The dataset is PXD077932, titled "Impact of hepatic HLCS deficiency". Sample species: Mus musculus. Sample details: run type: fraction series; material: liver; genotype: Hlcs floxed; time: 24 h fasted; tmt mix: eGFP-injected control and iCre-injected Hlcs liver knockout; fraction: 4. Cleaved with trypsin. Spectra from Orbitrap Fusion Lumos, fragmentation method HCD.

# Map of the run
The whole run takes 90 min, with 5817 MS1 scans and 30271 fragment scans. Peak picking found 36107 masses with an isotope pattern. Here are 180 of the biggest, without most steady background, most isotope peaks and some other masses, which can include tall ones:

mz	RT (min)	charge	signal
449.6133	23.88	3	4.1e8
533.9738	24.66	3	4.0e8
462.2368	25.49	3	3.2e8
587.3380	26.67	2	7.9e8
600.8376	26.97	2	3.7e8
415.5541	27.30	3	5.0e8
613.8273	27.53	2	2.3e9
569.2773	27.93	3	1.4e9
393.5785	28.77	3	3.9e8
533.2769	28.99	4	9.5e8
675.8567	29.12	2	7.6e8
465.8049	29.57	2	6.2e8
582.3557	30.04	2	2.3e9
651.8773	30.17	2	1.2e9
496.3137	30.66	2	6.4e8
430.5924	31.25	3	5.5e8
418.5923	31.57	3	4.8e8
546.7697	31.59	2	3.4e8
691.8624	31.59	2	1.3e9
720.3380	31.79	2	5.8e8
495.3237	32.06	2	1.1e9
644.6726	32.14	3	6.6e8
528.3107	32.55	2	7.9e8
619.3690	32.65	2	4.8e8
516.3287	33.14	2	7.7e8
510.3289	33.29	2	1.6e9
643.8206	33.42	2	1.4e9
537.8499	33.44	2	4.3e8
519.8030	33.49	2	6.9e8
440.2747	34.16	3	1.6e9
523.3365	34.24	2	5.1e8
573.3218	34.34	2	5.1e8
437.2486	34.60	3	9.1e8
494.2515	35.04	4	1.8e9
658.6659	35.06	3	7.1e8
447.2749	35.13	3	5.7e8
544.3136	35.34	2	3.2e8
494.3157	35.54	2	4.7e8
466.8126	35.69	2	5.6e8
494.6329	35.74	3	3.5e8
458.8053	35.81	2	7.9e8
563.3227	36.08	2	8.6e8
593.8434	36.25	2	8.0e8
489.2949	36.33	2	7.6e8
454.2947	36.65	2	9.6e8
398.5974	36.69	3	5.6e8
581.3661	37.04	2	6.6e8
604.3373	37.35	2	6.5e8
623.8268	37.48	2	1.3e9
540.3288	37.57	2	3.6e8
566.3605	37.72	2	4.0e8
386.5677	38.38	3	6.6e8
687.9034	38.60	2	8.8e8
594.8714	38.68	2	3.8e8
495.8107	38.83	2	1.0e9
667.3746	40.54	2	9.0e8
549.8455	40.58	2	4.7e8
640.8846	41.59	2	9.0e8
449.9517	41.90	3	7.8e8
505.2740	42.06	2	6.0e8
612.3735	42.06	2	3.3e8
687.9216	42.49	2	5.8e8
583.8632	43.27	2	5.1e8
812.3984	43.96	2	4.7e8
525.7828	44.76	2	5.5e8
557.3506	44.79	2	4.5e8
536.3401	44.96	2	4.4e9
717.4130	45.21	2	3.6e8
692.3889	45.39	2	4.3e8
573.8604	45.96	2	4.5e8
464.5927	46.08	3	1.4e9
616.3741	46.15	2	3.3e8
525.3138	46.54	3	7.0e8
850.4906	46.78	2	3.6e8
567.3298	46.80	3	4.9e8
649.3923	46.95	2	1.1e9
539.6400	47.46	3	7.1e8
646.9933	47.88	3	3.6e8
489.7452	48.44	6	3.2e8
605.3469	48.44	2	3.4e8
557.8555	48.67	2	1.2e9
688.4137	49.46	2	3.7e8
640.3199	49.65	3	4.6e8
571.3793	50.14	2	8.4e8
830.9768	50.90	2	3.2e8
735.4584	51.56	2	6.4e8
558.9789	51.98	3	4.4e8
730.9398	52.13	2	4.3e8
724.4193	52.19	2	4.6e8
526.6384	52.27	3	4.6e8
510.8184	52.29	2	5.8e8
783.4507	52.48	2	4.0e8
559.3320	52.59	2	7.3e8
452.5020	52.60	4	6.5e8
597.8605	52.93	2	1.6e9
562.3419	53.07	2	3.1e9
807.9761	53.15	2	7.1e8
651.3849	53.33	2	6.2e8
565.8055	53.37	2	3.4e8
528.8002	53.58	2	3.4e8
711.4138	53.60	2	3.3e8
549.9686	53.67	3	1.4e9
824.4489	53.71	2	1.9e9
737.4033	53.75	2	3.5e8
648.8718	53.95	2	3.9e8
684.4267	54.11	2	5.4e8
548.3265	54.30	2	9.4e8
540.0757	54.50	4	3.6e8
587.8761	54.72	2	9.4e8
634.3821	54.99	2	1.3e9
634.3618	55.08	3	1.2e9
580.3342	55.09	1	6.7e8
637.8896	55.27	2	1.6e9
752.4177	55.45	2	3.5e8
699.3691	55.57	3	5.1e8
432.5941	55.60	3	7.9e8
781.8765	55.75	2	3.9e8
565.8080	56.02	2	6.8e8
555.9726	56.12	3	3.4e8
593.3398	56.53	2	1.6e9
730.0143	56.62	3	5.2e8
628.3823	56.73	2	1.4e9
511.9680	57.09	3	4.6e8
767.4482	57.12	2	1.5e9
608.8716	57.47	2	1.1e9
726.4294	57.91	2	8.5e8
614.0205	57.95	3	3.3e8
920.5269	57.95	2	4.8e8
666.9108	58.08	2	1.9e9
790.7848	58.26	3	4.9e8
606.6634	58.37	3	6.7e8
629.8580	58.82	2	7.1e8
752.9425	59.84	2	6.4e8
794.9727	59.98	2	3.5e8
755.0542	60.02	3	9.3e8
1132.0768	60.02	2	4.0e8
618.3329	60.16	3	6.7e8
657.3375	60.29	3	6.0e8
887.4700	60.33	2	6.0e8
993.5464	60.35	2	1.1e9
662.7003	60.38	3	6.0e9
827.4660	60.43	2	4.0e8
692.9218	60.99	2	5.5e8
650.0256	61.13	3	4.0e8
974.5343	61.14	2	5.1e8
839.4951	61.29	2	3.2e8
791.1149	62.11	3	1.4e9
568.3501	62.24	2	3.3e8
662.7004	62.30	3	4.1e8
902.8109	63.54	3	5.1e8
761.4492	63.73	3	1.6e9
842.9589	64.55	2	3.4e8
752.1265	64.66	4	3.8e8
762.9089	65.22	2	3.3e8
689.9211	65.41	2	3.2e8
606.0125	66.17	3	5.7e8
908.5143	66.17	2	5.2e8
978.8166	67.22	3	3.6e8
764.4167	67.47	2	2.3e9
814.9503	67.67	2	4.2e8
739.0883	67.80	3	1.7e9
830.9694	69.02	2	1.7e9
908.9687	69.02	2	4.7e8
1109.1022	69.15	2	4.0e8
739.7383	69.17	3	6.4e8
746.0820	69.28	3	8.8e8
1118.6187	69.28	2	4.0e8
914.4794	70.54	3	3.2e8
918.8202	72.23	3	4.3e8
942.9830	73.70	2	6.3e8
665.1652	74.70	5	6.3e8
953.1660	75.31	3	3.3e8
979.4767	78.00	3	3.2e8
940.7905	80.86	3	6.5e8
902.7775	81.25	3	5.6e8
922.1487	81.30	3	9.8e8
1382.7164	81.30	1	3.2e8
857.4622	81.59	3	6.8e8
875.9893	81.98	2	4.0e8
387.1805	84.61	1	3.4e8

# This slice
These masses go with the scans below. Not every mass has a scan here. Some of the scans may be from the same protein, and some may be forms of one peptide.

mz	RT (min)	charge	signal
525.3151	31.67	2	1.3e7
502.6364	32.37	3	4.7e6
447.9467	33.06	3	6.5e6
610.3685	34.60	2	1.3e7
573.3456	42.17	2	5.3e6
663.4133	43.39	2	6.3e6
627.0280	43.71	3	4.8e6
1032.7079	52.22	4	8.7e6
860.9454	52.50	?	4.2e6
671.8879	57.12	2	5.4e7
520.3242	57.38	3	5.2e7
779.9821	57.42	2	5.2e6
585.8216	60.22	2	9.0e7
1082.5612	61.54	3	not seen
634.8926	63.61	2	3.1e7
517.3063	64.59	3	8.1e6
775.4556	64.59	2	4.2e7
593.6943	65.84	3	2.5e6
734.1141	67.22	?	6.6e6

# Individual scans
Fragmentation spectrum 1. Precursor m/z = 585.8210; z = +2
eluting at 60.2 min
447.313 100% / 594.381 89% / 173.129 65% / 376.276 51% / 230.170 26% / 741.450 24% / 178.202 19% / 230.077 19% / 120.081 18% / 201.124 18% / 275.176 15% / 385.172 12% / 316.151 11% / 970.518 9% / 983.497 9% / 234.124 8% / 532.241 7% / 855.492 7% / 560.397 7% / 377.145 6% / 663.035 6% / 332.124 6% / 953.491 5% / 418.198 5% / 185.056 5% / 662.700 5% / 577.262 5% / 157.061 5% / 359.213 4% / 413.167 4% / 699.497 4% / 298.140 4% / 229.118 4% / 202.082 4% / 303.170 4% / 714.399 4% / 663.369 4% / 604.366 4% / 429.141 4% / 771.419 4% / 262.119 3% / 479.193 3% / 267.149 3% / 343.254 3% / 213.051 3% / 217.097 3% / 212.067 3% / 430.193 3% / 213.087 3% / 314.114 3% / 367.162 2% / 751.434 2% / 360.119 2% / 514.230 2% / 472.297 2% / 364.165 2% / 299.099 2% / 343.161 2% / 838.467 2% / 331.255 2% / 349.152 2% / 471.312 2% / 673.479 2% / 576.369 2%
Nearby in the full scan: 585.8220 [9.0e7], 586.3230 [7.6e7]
Likeliest peptide: SLDNFFAK(+229.16)
Probability correct: 0.99
Also possible: n/a
From: Protein CDV3 (Cdv3, Q4VAA2)
Peaks accounted for:
- 447.31: y2
- 594.38: y3
- 173.13: a2
- 376.28: y1
- 230.17: intact tag
- 741.45: y4
- 230.08: int(DN)
- 120.08: F immonium
- 201.12: b2
- 316.15: b3
- 970.52: y6
- 234.12: int(NF-28)
- 855.49: y5
- 377.15: int(DNF)
- 953.49: y6-17
- 577.26: b5
- 413.17: b4-17
- 298.14: b3-18
- 229.12: int(LD)
- 202.08: int(DN-28)
- 262.12: int(NF)
- 430.19: b4
- 343.16: int(LDN)
- 838.47: y5-17
- 576.37: y3-18

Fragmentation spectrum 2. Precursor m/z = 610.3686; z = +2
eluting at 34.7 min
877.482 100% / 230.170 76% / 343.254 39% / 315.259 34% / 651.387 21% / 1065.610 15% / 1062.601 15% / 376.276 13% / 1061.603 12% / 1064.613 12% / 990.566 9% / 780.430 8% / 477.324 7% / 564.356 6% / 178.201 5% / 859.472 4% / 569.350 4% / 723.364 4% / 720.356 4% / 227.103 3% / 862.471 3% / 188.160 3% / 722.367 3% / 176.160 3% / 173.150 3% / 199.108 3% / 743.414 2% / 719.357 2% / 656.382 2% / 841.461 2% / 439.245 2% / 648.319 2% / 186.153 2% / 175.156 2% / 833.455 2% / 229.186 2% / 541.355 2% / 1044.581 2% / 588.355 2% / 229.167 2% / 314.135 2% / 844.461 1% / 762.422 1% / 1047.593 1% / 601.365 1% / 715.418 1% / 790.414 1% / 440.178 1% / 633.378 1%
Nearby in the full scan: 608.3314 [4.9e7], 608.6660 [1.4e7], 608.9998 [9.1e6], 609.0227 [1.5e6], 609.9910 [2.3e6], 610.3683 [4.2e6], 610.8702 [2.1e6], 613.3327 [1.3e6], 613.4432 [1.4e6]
Likeliest peptide: (+229.16)-LPESSTK(+229.16)
Probability correct: 0.95
Also possible: n/a
From: NudC domain-containing protein 1 (Nudcd1, Q6PIP5) (or a close relative)
Peaks accounted for:
- 877.48: y6
- 230.17: intact tag
- 343.25: b1
- 315.26: a1
- 651.39: y4
- 376.28: y1
- 780.43: y5
- 477.32: y2
- 564.36: y3
- 859.47: y6-18
- 569.35: b3
- 227.10: int(PE)
- 199.11: int(PE-28)
- 743.41: b5
- 656.38: b4
- 439.25: y6^2
- 541.36: a3
- 314.14: int(PES)
- 844.46: b6
- 762.42: y5-18
- 601.37: precursor-18^2
- 715.42: a5
- 633.38: y4-18

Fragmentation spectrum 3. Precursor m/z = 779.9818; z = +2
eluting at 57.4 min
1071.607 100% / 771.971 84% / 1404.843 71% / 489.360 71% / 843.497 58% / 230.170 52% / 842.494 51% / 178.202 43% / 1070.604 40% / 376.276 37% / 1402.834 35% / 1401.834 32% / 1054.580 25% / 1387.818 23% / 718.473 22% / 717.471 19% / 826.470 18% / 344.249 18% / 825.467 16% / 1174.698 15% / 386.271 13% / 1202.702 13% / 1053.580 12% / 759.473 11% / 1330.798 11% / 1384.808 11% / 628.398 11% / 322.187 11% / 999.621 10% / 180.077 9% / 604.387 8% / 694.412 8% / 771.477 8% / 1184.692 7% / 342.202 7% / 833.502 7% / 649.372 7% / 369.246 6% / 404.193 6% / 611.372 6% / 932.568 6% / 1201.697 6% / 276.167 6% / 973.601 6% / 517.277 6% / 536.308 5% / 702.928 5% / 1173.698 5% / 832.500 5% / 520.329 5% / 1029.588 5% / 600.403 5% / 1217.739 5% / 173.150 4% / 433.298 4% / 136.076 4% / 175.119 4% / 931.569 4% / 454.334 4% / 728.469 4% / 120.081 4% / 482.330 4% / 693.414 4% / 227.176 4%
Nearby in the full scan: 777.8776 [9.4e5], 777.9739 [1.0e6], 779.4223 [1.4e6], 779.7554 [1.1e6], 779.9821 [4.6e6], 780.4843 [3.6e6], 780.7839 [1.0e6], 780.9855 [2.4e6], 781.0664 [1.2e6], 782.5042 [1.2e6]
Likeliest peptide: (+229.16)-RLEVDIDIK(+229.16)
Probability correct: 0.99
Also possible: n/a
From: Fibrinogen alpha chain (Fga, E9PV24)
Peaks accounted for:
- 489.36: y2
- 230.17: intact tag
- 842.49: b5
- 1070.60: b7
- 376.28: y1
- 717.47: y4
- 825.47: b5-17
- 386.27: b1
- 1053.58: b7-17
- 628.40: b3
- 604.39: y3
- 342.20: int(LEV)
- 611.37: b3-17
- 1173.70: y8
- 832.50: y5
- 600.40: a3
- 931.57: y6
- 482.33: b2-17

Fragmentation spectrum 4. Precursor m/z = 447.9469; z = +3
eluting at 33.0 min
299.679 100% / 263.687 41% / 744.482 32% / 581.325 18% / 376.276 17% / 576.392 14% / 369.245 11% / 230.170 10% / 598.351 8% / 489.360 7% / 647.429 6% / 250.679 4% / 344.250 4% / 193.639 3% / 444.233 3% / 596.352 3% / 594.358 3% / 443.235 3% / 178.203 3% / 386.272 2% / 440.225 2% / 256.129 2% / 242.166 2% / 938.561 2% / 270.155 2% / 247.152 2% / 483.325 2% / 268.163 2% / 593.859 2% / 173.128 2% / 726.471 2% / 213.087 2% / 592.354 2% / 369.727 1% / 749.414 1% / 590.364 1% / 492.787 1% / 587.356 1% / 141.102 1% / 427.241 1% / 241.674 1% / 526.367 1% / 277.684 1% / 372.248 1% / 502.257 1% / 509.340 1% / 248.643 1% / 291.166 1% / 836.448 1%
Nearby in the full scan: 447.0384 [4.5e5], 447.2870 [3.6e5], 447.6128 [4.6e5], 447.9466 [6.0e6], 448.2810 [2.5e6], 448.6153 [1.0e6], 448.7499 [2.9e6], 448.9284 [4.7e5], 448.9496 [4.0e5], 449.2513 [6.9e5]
Likeliest peptide: (+229.16)-RPDPASLK(+229.16)
Probability correct: 0.99
Also possible: n/a
From: Anamorsin (Ciapin1, Q8WTY4)
Peaks accounted for:
- 299.68: b3^2
- 744.48: y5
- 581.33: b3-17
- 376.28: y1
- 576.39: y3
- 230.17: intact tag
- 598.35: b3
- 489.36: y2
- 647.43: y4
- 193.64: b1^2
- 386.27: b1
- 256.13: int(PAS)
- 242.17: b2^2
- 483.33: b2
- 726.47: y5-18
- 213.09: int(PD)
- 749.41: b5-17
- 427.24: b6^2
- 291.17: b3-17^2
- 836.45: b6-17

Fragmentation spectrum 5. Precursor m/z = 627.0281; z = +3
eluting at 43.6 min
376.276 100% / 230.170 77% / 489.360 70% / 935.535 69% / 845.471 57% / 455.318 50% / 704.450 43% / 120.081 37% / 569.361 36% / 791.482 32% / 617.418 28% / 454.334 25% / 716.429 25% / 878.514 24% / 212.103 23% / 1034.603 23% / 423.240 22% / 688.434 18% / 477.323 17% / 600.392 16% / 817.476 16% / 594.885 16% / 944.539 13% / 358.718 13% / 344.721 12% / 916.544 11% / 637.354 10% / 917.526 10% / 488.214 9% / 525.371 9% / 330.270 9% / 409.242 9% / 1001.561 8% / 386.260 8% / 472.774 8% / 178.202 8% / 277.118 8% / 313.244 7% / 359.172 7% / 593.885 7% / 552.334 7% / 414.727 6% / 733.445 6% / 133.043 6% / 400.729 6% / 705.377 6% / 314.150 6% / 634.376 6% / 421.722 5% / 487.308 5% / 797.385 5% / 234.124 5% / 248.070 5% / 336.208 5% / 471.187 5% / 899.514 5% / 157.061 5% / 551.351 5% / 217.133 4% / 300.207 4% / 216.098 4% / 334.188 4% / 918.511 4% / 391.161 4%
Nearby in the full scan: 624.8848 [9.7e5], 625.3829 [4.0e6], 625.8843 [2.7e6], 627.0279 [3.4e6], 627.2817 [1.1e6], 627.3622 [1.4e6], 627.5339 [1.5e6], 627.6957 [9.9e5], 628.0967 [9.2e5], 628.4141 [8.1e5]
Likeliest peptide: K(+229.16)PNFEVGSSSQLK(+229.16)
Probability correct: 0.85
Also possible: (+229.16)-KPNFEVGSSSQLK(+229.16) [0.15]
From: Anamorsin (Ciapin1, Q8WTY4)
Peaks accounted for (top candidate):
- 376.28: y1
- 230.17: intact tag
- 489.36: y2
- 935.54: y7
- 845.47: b5
- 455.32: b2
- 704.45: y4
- 120.08: F immonium
- 569.36: b3
- 791.48: y5
- 617.42: y3
- 716.43: b4
- 878.51: y6
- 212.10: int(PN)
- 1034.60: y8
- 423.24: b5^2
- 688.43: a4
- 600.39: y3-17
- 817.48: a5
- 944.54: b6
- 358.72: b4^2
- 916.54: a6
- 917.53: y7-18
- 488.21: int(PNFE)
- 330.27: a1
- 1001.56: b7
- 472.77: b6^2
- 277.12: int(FE)
- 359.17: int(PNF)
- 552.33: b3-17
- 414.73: b5-17^2
- 551.35: b3-18
- 216.10: int(SQ)
- 918.51: y7-17
- 391.16: int(NFE)

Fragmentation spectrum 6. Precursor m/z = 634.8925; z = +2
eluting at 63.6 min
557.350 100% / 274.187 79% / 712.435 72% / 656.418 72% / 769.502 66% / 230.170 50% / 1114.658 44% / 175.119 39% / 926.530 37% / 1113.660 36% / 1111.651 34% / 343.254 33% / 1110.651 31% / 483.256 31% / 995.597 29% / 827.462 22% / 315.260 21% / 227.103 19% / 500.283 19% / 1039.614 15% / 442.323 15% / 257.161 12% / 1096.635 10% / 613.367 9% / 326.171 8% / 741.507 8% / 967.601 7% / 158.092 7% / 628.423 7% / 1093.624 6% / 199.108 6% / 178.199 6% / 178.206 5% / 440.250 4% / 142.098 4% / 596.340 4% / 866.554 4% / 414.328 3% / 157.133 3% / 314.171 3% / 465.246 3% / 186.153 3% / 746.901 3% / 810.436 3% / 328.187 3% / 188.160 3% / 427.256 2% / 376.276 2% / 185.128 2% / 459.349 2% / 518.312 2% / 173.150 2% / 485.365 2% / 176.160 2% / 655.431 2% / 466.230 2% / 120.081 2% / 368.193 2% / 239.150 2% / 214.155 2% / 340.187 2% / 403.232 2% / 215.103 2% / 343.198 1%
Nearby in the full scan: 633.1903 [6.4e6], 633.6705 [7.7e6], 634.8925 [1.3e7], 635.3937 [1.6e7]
Likeliest peptide: (+229.16)-LVDVLPEVR
Probability correct: 0.99
Also possible: n/a
From: Carbonic anhydrase 5A, mitochondrial (Ca5a, P23589)
Peaks accounted for:
- 557.35: b3
- 274.19: y2
- 712.44: y6
- 656.42: b4
- 769.50: b5
- 230.17: intact tag
- 175.12: y1
- 926.53: y8
- 343.25: b1
- 483.26: y4-17
- 995.60: b7
- 827.46: y7
- 315.26: a1
- 227.10: int(PE)
- 500.28: y4
- 442.32: b2
- 257.16: y2-17
- 613.37: y5
- 326.17: int(PEV)
- 741.51: a5
- 967.60: a7
- 158.09: y1-17
- 628.42: a4
- 199.11: int(PE-28)
- 596.34: y5-17
- 866.55: b6
- 414.33: a2
- 314.17: int(VDV)
- 810.44: y7-17
- 328.19: int(DVL)
- 427.26: int(VDVL)
- 340.19: int(LPE)
- 403.23: y3
- 215.10: int(VD)

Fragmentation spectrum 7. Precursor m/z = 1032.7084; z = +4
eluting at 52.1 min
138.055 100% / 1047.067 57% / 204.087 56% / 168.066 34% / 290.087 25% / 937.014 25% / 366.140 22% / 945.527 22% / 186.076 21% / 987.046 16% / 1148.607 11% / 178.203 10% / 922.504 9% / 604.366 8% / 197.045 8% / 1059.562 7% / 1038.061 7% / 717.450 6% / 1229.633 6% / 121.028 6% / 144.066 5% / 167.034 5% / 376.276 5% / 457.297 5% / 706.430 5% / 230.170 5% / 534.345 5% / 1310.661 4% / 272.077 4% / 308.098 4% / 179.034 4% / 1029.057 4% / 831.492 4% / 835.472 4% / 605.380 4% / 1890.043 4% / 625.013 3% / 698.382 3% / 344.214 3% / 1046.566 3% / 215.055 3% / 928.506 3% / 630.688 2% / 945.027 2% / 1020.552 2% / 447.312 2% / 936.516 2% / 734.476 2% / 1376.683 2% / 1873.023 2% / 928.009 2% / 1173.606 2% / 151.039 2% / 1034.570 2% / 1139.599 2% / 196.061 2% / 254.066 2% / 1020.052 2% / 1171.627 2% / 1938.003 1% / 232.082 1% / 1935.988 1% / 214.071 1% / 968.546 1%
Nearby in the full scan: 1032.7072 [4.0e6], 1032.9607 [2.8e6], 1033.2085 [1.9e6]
Likeliest peptide: (+229.16)-NLFLN(+2236.76)HSETASAK(+229.16) at M+1
Probability correct: 0.90
Also possible: n/a
From: Haptoglobin (Hp, Q61646)
Peaks accounted for:
- 138.06: oxonium HexNAc fragment
- 1047.07: Y1^2
- 204.09: oxonium HexNAc
- 168.07: oxonium HexNAc-2H2O
- 290.09: oxonium NeuGc-H2O
- 366.14: oxonium HexHexNAc
- 945.53: Y0^2
- 186.08: oxonium HexNAc-H2O
- 1148.61: Y2^2
- 922.50: y7
- 604.37: b3
- 1059.56: y8
- 717.45: b4
- 1229.63: Y3^2
- 144.07: oxonium HexNAc fragment
- 376.28: y1
- 457.30: b2
- 706.43: y5
- 230.17: intact tag
- 534.35: y3
- 1310.66: Y4^2
- 308.10: oxonium NeuGc
- 831.49: b5
- 835.47: y6
- 605.38: y4
- 1890.04: Y0
- 698.38: Y1^3
- 344.21: b1
- 630.69: Y0^3
- 447.31: y2
- 1173.61: y9
- 968.55: b6

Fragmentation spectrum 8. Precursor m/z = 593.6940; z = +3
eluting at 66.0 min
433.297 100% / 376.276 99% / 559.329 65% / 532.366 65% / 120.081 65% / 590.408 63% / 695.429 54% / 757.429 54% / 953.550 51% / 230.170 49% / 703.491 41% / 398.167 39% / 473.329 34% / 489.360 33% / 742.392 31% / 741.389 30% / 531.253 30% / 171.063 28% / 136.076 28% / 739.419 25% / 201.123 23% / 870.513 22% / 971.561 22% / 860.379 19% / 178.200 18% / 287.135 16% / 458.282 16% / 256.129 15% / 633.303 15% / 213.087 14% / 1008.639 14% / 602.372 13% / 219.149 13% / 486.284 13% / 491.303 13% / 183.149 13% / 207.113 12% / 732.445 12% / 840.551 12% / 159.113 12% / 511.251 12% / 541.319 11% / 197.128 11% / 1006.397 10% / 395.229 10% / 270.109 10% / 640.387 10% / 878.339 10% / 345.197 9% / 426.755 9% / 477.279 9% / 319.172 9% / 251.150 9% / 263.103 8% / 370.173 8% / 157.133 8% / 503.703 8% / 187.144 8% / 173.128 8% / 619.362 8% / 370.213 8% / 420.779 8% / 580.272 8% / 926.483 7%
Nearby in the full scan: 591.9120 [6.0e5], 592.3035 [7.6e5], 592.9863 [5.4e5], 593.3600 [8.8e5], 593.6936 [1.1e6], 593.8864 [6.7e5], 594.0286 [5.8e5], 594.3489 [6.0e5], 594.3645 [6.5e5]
Likeliest peptide: (+229.16)-DITPTLTLYVGK(+229.16)
Probability correct: 0.99
Also possible: n/a
From: Haptoglobin (Hp, Q61646)
Peaks accounted for:
- 433.30: y2
- 376.28: y1
- 559.33: b3
- 532.37: y3
- 695.43: y4
- 757.43: b5
- 953.55: b7-18
- 230.17: intact tag
- 136.08: Y immonium
- 739.42: b5-18
- 870.51: b6
- 971.56: b7
- 458.28: b2
- 541.32: b3-18
- 345.20: b1

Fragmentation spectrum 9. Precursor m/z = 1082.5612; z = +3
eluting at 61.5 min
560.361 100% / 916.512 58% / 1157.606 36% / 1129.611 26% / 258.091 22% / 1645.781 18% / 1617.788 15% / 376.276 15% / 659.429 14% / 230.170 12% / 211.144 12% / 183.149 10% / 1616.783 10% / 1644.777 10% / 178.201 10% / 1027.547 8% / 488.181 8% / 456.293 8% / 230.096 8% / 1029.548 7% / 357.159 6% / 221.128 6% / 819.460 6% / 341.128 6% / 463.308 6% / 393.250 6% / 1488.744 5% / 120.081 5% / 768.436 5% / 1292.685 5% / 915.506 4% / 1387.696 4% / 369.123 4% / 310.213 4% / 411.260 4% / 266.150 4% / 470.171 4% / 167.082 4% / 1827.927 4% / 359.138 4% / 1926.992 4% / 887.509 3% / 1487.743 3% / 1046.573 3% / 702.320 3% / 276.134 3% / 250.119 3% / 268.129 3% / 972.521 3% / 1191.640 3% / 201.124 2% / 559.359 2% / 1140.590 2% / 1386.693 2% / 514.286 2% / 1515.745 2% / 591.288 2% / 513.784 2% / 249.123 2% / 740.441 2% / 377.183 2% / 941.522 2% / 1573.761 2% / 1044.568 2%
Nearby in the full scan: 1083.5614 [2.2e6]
Likeliest peptide: SVLRPSQFGGQPC(+57.02)TEPLVTFQPC(+57.02)VPSK(+229.16)
Probability correct: 0.99
Also possible: n/a
From: Complement component C6 (C6, E9Q6D8)
Peaks accounted for:
- 560.36: y3
- 916.51: y6
- 1157.61: b11
- 1129.61: a11
- 258.09: int(PC(+57.02))
- 1645.78: b15 isotope
- 1617.79: a15 isotope
- 376.28: y1
- 659.43: y4
- 230.17: intact tag
- 211.14: int(PL)
- 183.15: int(PL-28)
- 1616.78: a15
- 1644.78: b15
- 1027.55: y7-17
- 488.18: int(PC(+57.02)TE)
- 456.29: b4
- 230.10: int(PC(+57.02)-28)
- 1029.55: b10
- 357.16: int(PC(+57.02)V)
- 221.13: int(TF-28)
- 819.46: y5
- 341.13: int(PC(+57.02)T-18)
- 463.31: y2
- 1488.74: a14 isotope
- 120.08: F immonium
- 768.44: b7
- 1292.69: y9
- 915.51: b8
- 310.21: int(PLV)
- 411.26: int(PLVT)
- 359.14: int(PC(+57.02)T)
- 887.51: a8
- 1487.74: a14
- 276.13: int(QF)
- 972.52: b9
- 1191.64: y8
- 201.12: int(VT)
- 1140.59: b11-17
- 1386.69: y23-18^2
- 514.29: y7-18^2 isotope
- 1515.75: b14
- 513.78: y7-18^2
- 249.12: int(TF)
- 740.44: a7
- 377.18: int(TFQ)
- 1044.57: y7

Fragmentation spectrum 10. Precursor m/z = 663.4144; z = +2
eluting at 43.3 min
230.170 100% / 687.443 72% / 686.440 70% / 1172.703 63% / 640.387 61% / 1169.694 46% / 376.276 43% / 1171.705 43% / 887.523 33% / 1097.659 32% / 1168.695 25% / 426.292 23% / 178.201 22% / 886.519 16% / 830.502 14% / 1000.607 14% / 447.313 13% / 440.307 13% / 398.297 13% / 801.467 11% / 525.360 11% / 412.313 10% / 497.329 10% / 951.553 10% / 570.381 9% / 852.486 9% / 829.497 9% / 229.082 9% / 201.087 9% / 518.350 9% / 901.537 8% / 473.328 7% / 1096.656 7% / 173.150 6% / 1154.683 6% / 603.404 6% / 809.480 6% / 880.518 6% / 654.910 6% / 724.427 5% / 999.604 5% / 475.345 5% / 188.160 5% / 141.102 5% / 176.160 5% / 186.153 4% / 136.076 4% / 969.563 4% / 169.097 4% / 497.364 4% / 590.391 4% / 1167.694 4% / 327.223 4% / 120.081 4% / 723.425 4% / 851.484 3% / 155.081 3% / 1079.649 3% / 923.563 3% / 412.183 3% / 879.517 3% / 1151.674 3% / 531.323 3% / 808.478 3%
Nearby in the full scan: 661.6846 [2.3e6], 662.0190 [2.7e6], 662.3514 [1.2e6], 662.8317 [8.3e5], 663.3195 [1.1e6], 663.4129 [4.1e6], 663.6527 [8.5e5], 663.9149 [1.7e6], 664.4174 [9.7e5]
Likeliest peptide: (+229.16)-PVVDPAAAK(+229.16)
Probability correct: 0.99
Also possible: n/a
From: Anamorsin (Ciapin1, Q8WTY4)
Peaks accounted for:
- 230.17: intact tag
- 686.44: y5
- 640.39: b4
- 376.28: y1
- 426.29: b2
- 447.31: y2
- 398.30: a2
- 801.47: y6
- 525.36: b3
- 518.35: y3
- 999.60: y8
- 497.36: a3
- 327.22: b1
- 879.52: b7
- 808.48: b6

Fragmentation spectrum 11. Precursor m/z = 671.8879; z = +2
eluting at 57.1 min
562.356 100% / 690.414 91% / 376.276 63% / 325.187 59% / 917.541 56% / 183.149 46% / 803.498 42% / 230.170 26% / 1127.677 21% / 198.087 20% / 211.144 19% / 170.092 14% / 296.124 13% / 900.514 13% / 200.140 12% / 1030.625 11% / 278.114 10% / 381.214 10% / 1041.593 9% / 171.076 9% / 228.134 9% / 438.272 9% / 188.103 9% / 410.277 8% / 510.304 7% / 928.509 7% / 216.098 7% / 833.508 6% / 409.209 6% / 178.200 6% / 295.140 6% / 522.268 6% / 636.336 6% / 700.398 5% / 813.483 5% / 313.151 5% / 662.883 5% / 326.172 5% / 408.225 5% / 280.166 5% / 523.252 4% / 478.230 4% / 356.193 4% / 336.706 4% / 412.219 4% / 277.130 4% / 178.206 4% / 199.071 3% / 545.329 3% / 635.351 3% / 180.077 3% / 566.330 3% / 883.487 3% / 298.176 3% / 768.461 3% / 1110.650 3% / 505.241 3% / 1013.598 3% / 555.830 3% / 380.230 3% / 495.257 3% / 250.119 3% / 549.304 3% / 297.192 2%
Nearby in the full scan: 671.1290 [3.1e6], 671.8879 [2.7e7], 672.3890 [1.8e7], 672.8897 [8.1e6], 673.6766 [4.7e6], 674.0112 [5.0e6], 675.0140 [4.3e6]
Likeliest peptide: QSPINIQWK(+229.16)
Probability correct: 0.99
Also possible: n/a
From: Carbonic anhydrase 5A, mitochondrial (Ca5a, P23589)
Peaks accounted for:
- 562.36: y2
- 690.41: y3
- 376.28: y1
- 325.19: int(PIN)
- 917.54: y5
- 183.15: int(PI-28)
- 803.50: y4
- 230.17: intact tag
- 1127.68: y7
- 198.09: b2-18
- 211.14: int(PI)
- 296.12: b3-17
- 900.51: y5-17
- 200.14: int(IN-28)
- 1030.63: y6
- 228.13: int(IN)
- 438.27: int(PINI)
- 188.10: a2
- 216.10: b2
- 409.21: b4-17
- 295.14: b3-18
- 522.27: b5-18
- 636.34: b6-17
- 313.15: b3
- 662.88: precursor-18^2
- 408.23: b4-18
- 280.17: int(SPI-18)
- 523.25: b5-17
- 356.19: int(NIQ)
- 412.22: int(SPIN)
- 199.07: b2-17
- 545.33: y2-17
- 635.35: b6-18
- 566.33: int(PINIQ)
- 298.18: int(SPI)
- 1110.65: y7-17
- 1013.60: y6-17
- 555.83: y7-17^2

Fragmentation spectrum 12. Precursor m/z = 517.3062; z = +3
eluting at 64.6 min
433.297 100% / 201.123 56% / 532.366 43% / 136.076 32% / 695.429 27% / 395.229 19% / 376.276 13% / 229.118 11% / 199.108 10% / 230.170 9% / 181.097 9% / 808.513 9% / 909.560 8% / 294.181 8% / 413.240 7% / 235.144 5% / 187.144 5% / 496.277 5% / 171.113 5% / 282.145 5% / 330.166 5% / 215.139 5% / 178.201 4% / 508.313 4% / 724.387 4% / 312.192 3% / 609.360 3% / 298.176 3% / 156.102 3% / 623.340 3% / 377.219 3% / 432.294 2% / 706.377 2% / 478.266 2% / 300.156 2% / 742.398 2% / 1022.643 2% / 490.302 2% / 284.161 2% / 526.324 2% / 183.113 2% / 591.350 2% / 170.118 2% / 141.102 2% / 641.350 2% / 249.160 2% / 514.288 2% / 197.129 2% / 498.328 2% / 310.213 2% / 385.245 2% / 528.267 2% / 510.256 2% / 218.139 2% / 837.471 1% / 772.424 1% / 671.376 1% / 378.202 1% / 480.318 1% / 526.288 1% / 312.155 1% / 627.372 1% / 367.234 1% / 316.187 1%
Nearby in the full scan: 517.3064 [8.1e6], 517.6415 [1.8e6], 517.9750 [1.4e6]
Relative to scan 8, the neutral mass is about 229.16 Da lighter. Recurring here: scan 8's y1, y2, y3 and y4. Moved by the same mass: that scan's b2 to 229.12, b3 to 330.17, b5 to 528.27, b6 to 641.35, b7 to 742.40.
Likeliest peptide: DITPTLTLYVGK(+229.16)
Probability correct: 0.99
Also possible: n/a
From: Haptoglobin (Hp, Q61646)
Peaks accounted for:
- 433.30: y2
- 201.12: a2
- 532.37: y3
- 136.08: Y immonium
- 695.43: y4
- 376.28: y1
- 229.12: b2
- 199.11: int(TP)
- 230.17: intact tag
- 181.10: int(TP-18)
- 808.51: y5
- 909.56: y6
- 294.18: int(ITP-18)
- 413.24: int(ITPT)
- 187.14: int(IT-28)
- 171.11: int(TP-28)
- 282.15: int(TPT-18)
- 330.17: b3
- 215.14: int(IT)
- 724.39: b7-18
- 312.19: int(ITP)
- 298.18: int(TLT-18)
- 623.34: b6-18
- 300.16: int(TPT)
- 742.40: b7
- 1022.64: y7
- 526.32: int(PTLTL)
- 641.35: b6
- 197.13: int(IT-18)
- 528.27: b5
- 510.26: b5-18
- 837.47: b8-18
- 378.20: int(TLY)
- 312.16: b3-18
- 316.19: int(TLT)

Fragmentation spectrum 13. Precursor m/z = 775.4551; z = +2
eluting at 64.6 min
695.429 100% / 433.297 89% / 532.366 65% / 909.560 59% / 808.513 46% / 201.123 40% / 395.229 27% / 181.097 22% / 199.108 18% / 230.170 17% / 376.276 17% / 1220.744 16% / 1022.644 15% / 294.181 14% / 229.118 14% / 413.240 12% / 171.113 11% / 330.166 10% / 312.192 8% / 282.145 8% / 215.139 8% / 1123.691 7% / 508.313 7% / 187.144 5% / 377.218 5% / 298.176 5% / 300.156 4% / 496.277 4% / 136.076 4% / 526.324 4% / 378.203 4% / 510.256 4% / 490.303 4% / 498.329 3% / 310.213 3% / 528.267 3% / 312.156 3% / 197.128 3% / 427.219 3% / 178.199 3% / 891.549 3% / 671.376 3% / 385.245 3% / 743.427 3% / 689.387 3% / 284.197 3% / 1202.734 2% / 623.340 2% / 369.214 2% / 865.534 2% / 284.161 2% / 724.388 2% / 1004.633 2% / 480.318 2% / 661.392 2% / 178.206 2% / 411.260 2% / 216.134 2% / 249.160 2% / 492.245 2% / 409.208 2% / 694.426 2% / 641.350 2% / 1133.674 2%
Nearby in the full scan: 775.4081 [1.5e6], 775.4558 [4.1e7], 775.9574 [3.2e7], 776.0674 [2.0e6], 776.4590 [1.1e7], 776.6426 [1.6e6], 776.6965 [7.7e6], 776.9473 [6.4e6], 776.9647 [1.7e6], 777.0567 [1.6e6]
Same neutral mass as scan 12, at another charge and at about the same time. Shared peaks include that scan's b6, y1, y2, y3, y4, y5, y6 and y7.
Likeliest peptide: DITPTLTLYVGK(+229.16)
Probability correct: 0.99
Also possible: n/a
From: Haptoglobin (Hp, Q61646)
Peaks accounted for:
- 695.43: y4
- 433.30: y2
- 532.37: y3
- 909.56: y6
- 808.51: y5
- 201.12: a2
- 181.10: int(TP-18)
- 199.11: int(TP)
- 230.17: intact tag
- 376.28: y1
- 1220.74: y9
- 1022.64: y7
- 294.18: int(ITP-18)
- 229.12: b2
- 413.24: int(ITPT)
- 171.11: int(TP-28)
- 330.17: b3
- 312.19: int(ITP)
- 282.15: int(TPT-18)
- 215.14: int(IT)
- 1123.69: y8
- 187.14: int(IT-28)
- 300.16: int(TPT)
- 136.08: Y immonium
- 526.32: int(PTLTL)
- 378.20: int(TLY)
- 510.26: b5-18
- 528.27: b5
- 312.16: b3-18
- 197.13: int(IT-18)
- 427.22: b4
- 891.55: y6-18
- 689.39: int(PTLTLY)
- 1202.73: y9-18
- 623.34: b6-18
- 724.39: b7-18
- 1004.63: y7-18
- 409.21: b4-18
- 641.35: b6

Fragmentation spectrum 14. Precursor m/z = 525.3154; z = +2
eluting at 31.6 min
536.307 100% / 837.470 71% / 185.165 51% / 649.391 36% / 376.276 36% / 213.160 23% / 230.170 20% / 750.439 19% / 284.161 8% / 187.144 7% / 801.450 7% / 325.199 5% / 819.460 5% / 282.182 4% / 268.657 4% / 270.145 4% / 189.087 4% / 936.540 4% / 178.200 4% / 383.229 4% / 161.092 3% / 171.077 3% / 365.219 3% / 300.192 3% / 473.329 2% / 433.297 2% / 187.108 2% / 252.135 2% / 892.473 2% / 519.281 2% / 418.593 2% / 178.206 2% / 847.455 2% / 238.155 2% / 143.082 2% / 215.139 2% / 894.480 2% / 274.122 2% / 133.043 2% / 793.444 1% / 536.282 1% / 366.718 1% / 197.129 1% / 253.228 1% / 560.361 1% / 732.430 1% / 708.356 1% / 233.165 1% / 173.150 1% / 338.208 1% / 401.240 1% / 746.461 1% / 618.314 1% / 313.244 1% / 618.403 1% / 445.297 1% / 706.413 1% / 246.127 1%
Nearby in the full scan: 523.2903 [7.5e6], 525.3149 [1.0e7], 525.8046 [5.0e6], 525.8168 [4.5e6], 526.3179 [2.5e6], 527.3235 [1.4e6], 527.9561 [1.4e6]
Likeliest peptide: IVSTLC(+57.02)K(+229.16)
Probability correct: 0.99
Also possible: n/a
From: Atypical kinase COQ8A, mitochondrial (Coq8a, Q60936)
Peaks accounted for:
- 536.31: y2
- 837.47: y5
- 185.17: a2
- 649.39: y3
- 376.28: y1
- 213.16: b2
- 230.17: intact tag
- 750.44: y4
- 187.14: int(TL-28)
- 819.46: y5-18
- 282.18: b3-18
- 189.09: int(ST)
- 936.54: y6
- 383.23: b4-18
- 161.09: int(ST-28)
- 171.08: int(ST-18)
- 300.19: b3
- 187.11: int(VS)
- 519.28: y2-17
- 215.14: int(TL)
- 274.12: int(LC(+57.02))
- 133.04: C(cam) immonium
- 366.72: y4-18^2
- 197.13: int(TL-18)
- 732.43: y4-18
- 401.24: b4
- 246.13: int(LC(+57.02)-28)

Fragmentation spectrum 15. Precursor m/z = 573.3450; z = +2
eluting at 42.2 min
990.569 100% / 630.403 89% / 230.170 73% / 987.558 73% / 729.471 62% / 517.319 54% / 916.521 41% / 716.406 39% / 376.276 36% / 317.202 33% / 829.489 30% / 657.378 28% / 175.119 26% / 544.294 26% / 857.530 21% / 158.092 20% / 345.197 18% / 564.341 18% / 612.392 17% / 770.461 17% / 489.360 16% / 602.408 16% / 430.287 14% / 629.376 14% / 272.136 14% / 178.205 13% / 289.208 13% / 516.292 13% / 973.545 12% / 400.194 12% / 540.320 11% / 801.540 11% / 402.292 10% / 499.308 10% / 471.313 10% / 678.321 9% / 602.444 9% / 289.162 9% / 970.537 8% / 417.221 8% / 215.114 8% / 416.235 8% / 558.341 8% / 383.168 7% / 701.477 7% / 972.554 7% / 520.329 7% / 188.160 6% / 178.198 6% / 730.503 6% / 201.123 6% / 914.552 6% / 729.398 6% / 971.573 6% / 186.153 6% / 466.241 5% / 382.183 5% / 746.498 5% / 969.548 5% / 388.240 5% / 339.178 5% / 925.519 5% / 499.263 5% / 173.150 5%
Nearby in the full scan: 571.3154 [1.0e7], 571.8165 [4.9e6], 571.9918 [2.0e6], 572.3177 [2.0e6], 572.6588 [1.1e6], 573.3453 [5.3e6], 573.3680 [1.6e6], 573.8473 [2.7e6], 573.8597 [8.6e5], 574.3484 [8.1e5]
Likeliest peptide: (+229.16)-SISLVQGGR
Probability correct: 0.99
Also possible: n/a
From: Complement component C6 (C6, E9Q6D8)
Peaks accounted for:
- 630.40: b4
- 230.17: intact tag
- 729.47: b5
- 517.32: b3
- 716.41: y7
- 317.20: b1
- 829.49: y8
- 175.12: y1
- 857.53: b6
- 158.09: y1-17
- 564.34: precursor-18^2
- 612.39: b4-18
- 602.41: a4
- 430.29: b2
- 629.38: y6
- 272.14: y3-17
- 289.21: a1
- 516.29: y5
- 400.19: y4-17
- 402.29: a2
- 499.31: b3-18
- 289.16: y3
- 417.22: y4
- 215.11: y2-17
- 701.48: a5
- 201.12: int(IS)
- 914.55: b7
- 971.57: b8
- 499.26: y5-17

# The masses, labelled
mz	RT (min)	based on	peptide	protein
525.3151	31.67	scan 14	IVSTLC(+57.02)K(+229.16)	Coq8a
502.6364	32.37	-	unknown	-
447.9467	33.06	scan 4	(+229.16)-RPDPASLK(+229.16)	Ciapin1
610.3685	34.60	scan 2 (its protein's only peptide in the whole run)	(+229.16)-LPESSTK(+229.16)	Nudcd1 (or a close relative) (rests on one peptide)
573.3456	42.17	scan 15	(+229.16)-SISLVQGGR	C6
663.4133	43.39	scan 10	(+229.16)-PVVDPAAAK(+229.16)	Ciapin1
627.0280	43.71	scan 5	K(+229.16)PNFEVGSSSQLK(+229.16) (site uncertain)	Ciapin1
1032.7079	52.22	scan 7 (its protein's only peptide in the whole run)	(+229.16)-NLFLN(+2236.76)HSETASAK(+229.16) at M+1	Hp (rests on one peptide)
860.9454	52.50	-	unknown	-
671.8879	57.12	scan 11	QSPINIQWK(+229.16)	Ca5a
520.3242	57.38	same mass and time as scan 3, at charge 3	(+229.16)-RLEVDIDIK(+229.16)	Fga
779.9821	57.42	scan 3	(+229.16)-RLEVDIDIK(+229.16)	Fga
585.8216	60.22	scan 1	SLDNFFAK(+229.16)	Cdv3
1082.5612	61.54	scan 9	SVLRPSQFGGQPC(+57.02)TEPLVTFQPC(+57.02)VPSK(+229.16)	C6
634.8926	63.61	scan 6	(+229.16)-LVDVLPEVR	Ca5a
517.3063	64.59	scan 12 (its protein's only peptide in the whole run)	DITPTLTLYVGK(+229.16)	Hp (rests on one peptide)
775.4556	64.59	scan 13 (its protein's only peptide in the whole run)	DITPTLTLYVGK(+229.16)	Hp (rests on one peptide)
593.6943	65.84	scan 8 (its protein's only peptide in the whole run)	(+229.16)-DITPTLTLYVGK(+229.16)	Hp (rests on one peptide)
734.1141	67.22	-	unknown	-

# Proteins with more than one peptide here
- Scans 4, 5 and 10: 3 peptides of Anamorsin (Ciapin1, Q8WTY4). These scans cover residues 163-175, 186-194 and 224-231 of its 309 residues.
- Scans 6 and 11: 2 peptides of Carbonic anhydrase 5A, mitochondrial (Ca5a, P23589). These scans cover residues 58-66 and 190-198 of its 299 residues.
- Scans 7, 8, 12 and 13: 2 peptides of Haptoglobin (Hp, Q61646). These scans cover residues 144-168 of its 347 residues.
- Scans 9 and 15: 2 peptides of Complement component C6 (C6, E9Q6D8). These scans cover residues 105-131 and 440-448 of its 934 residues.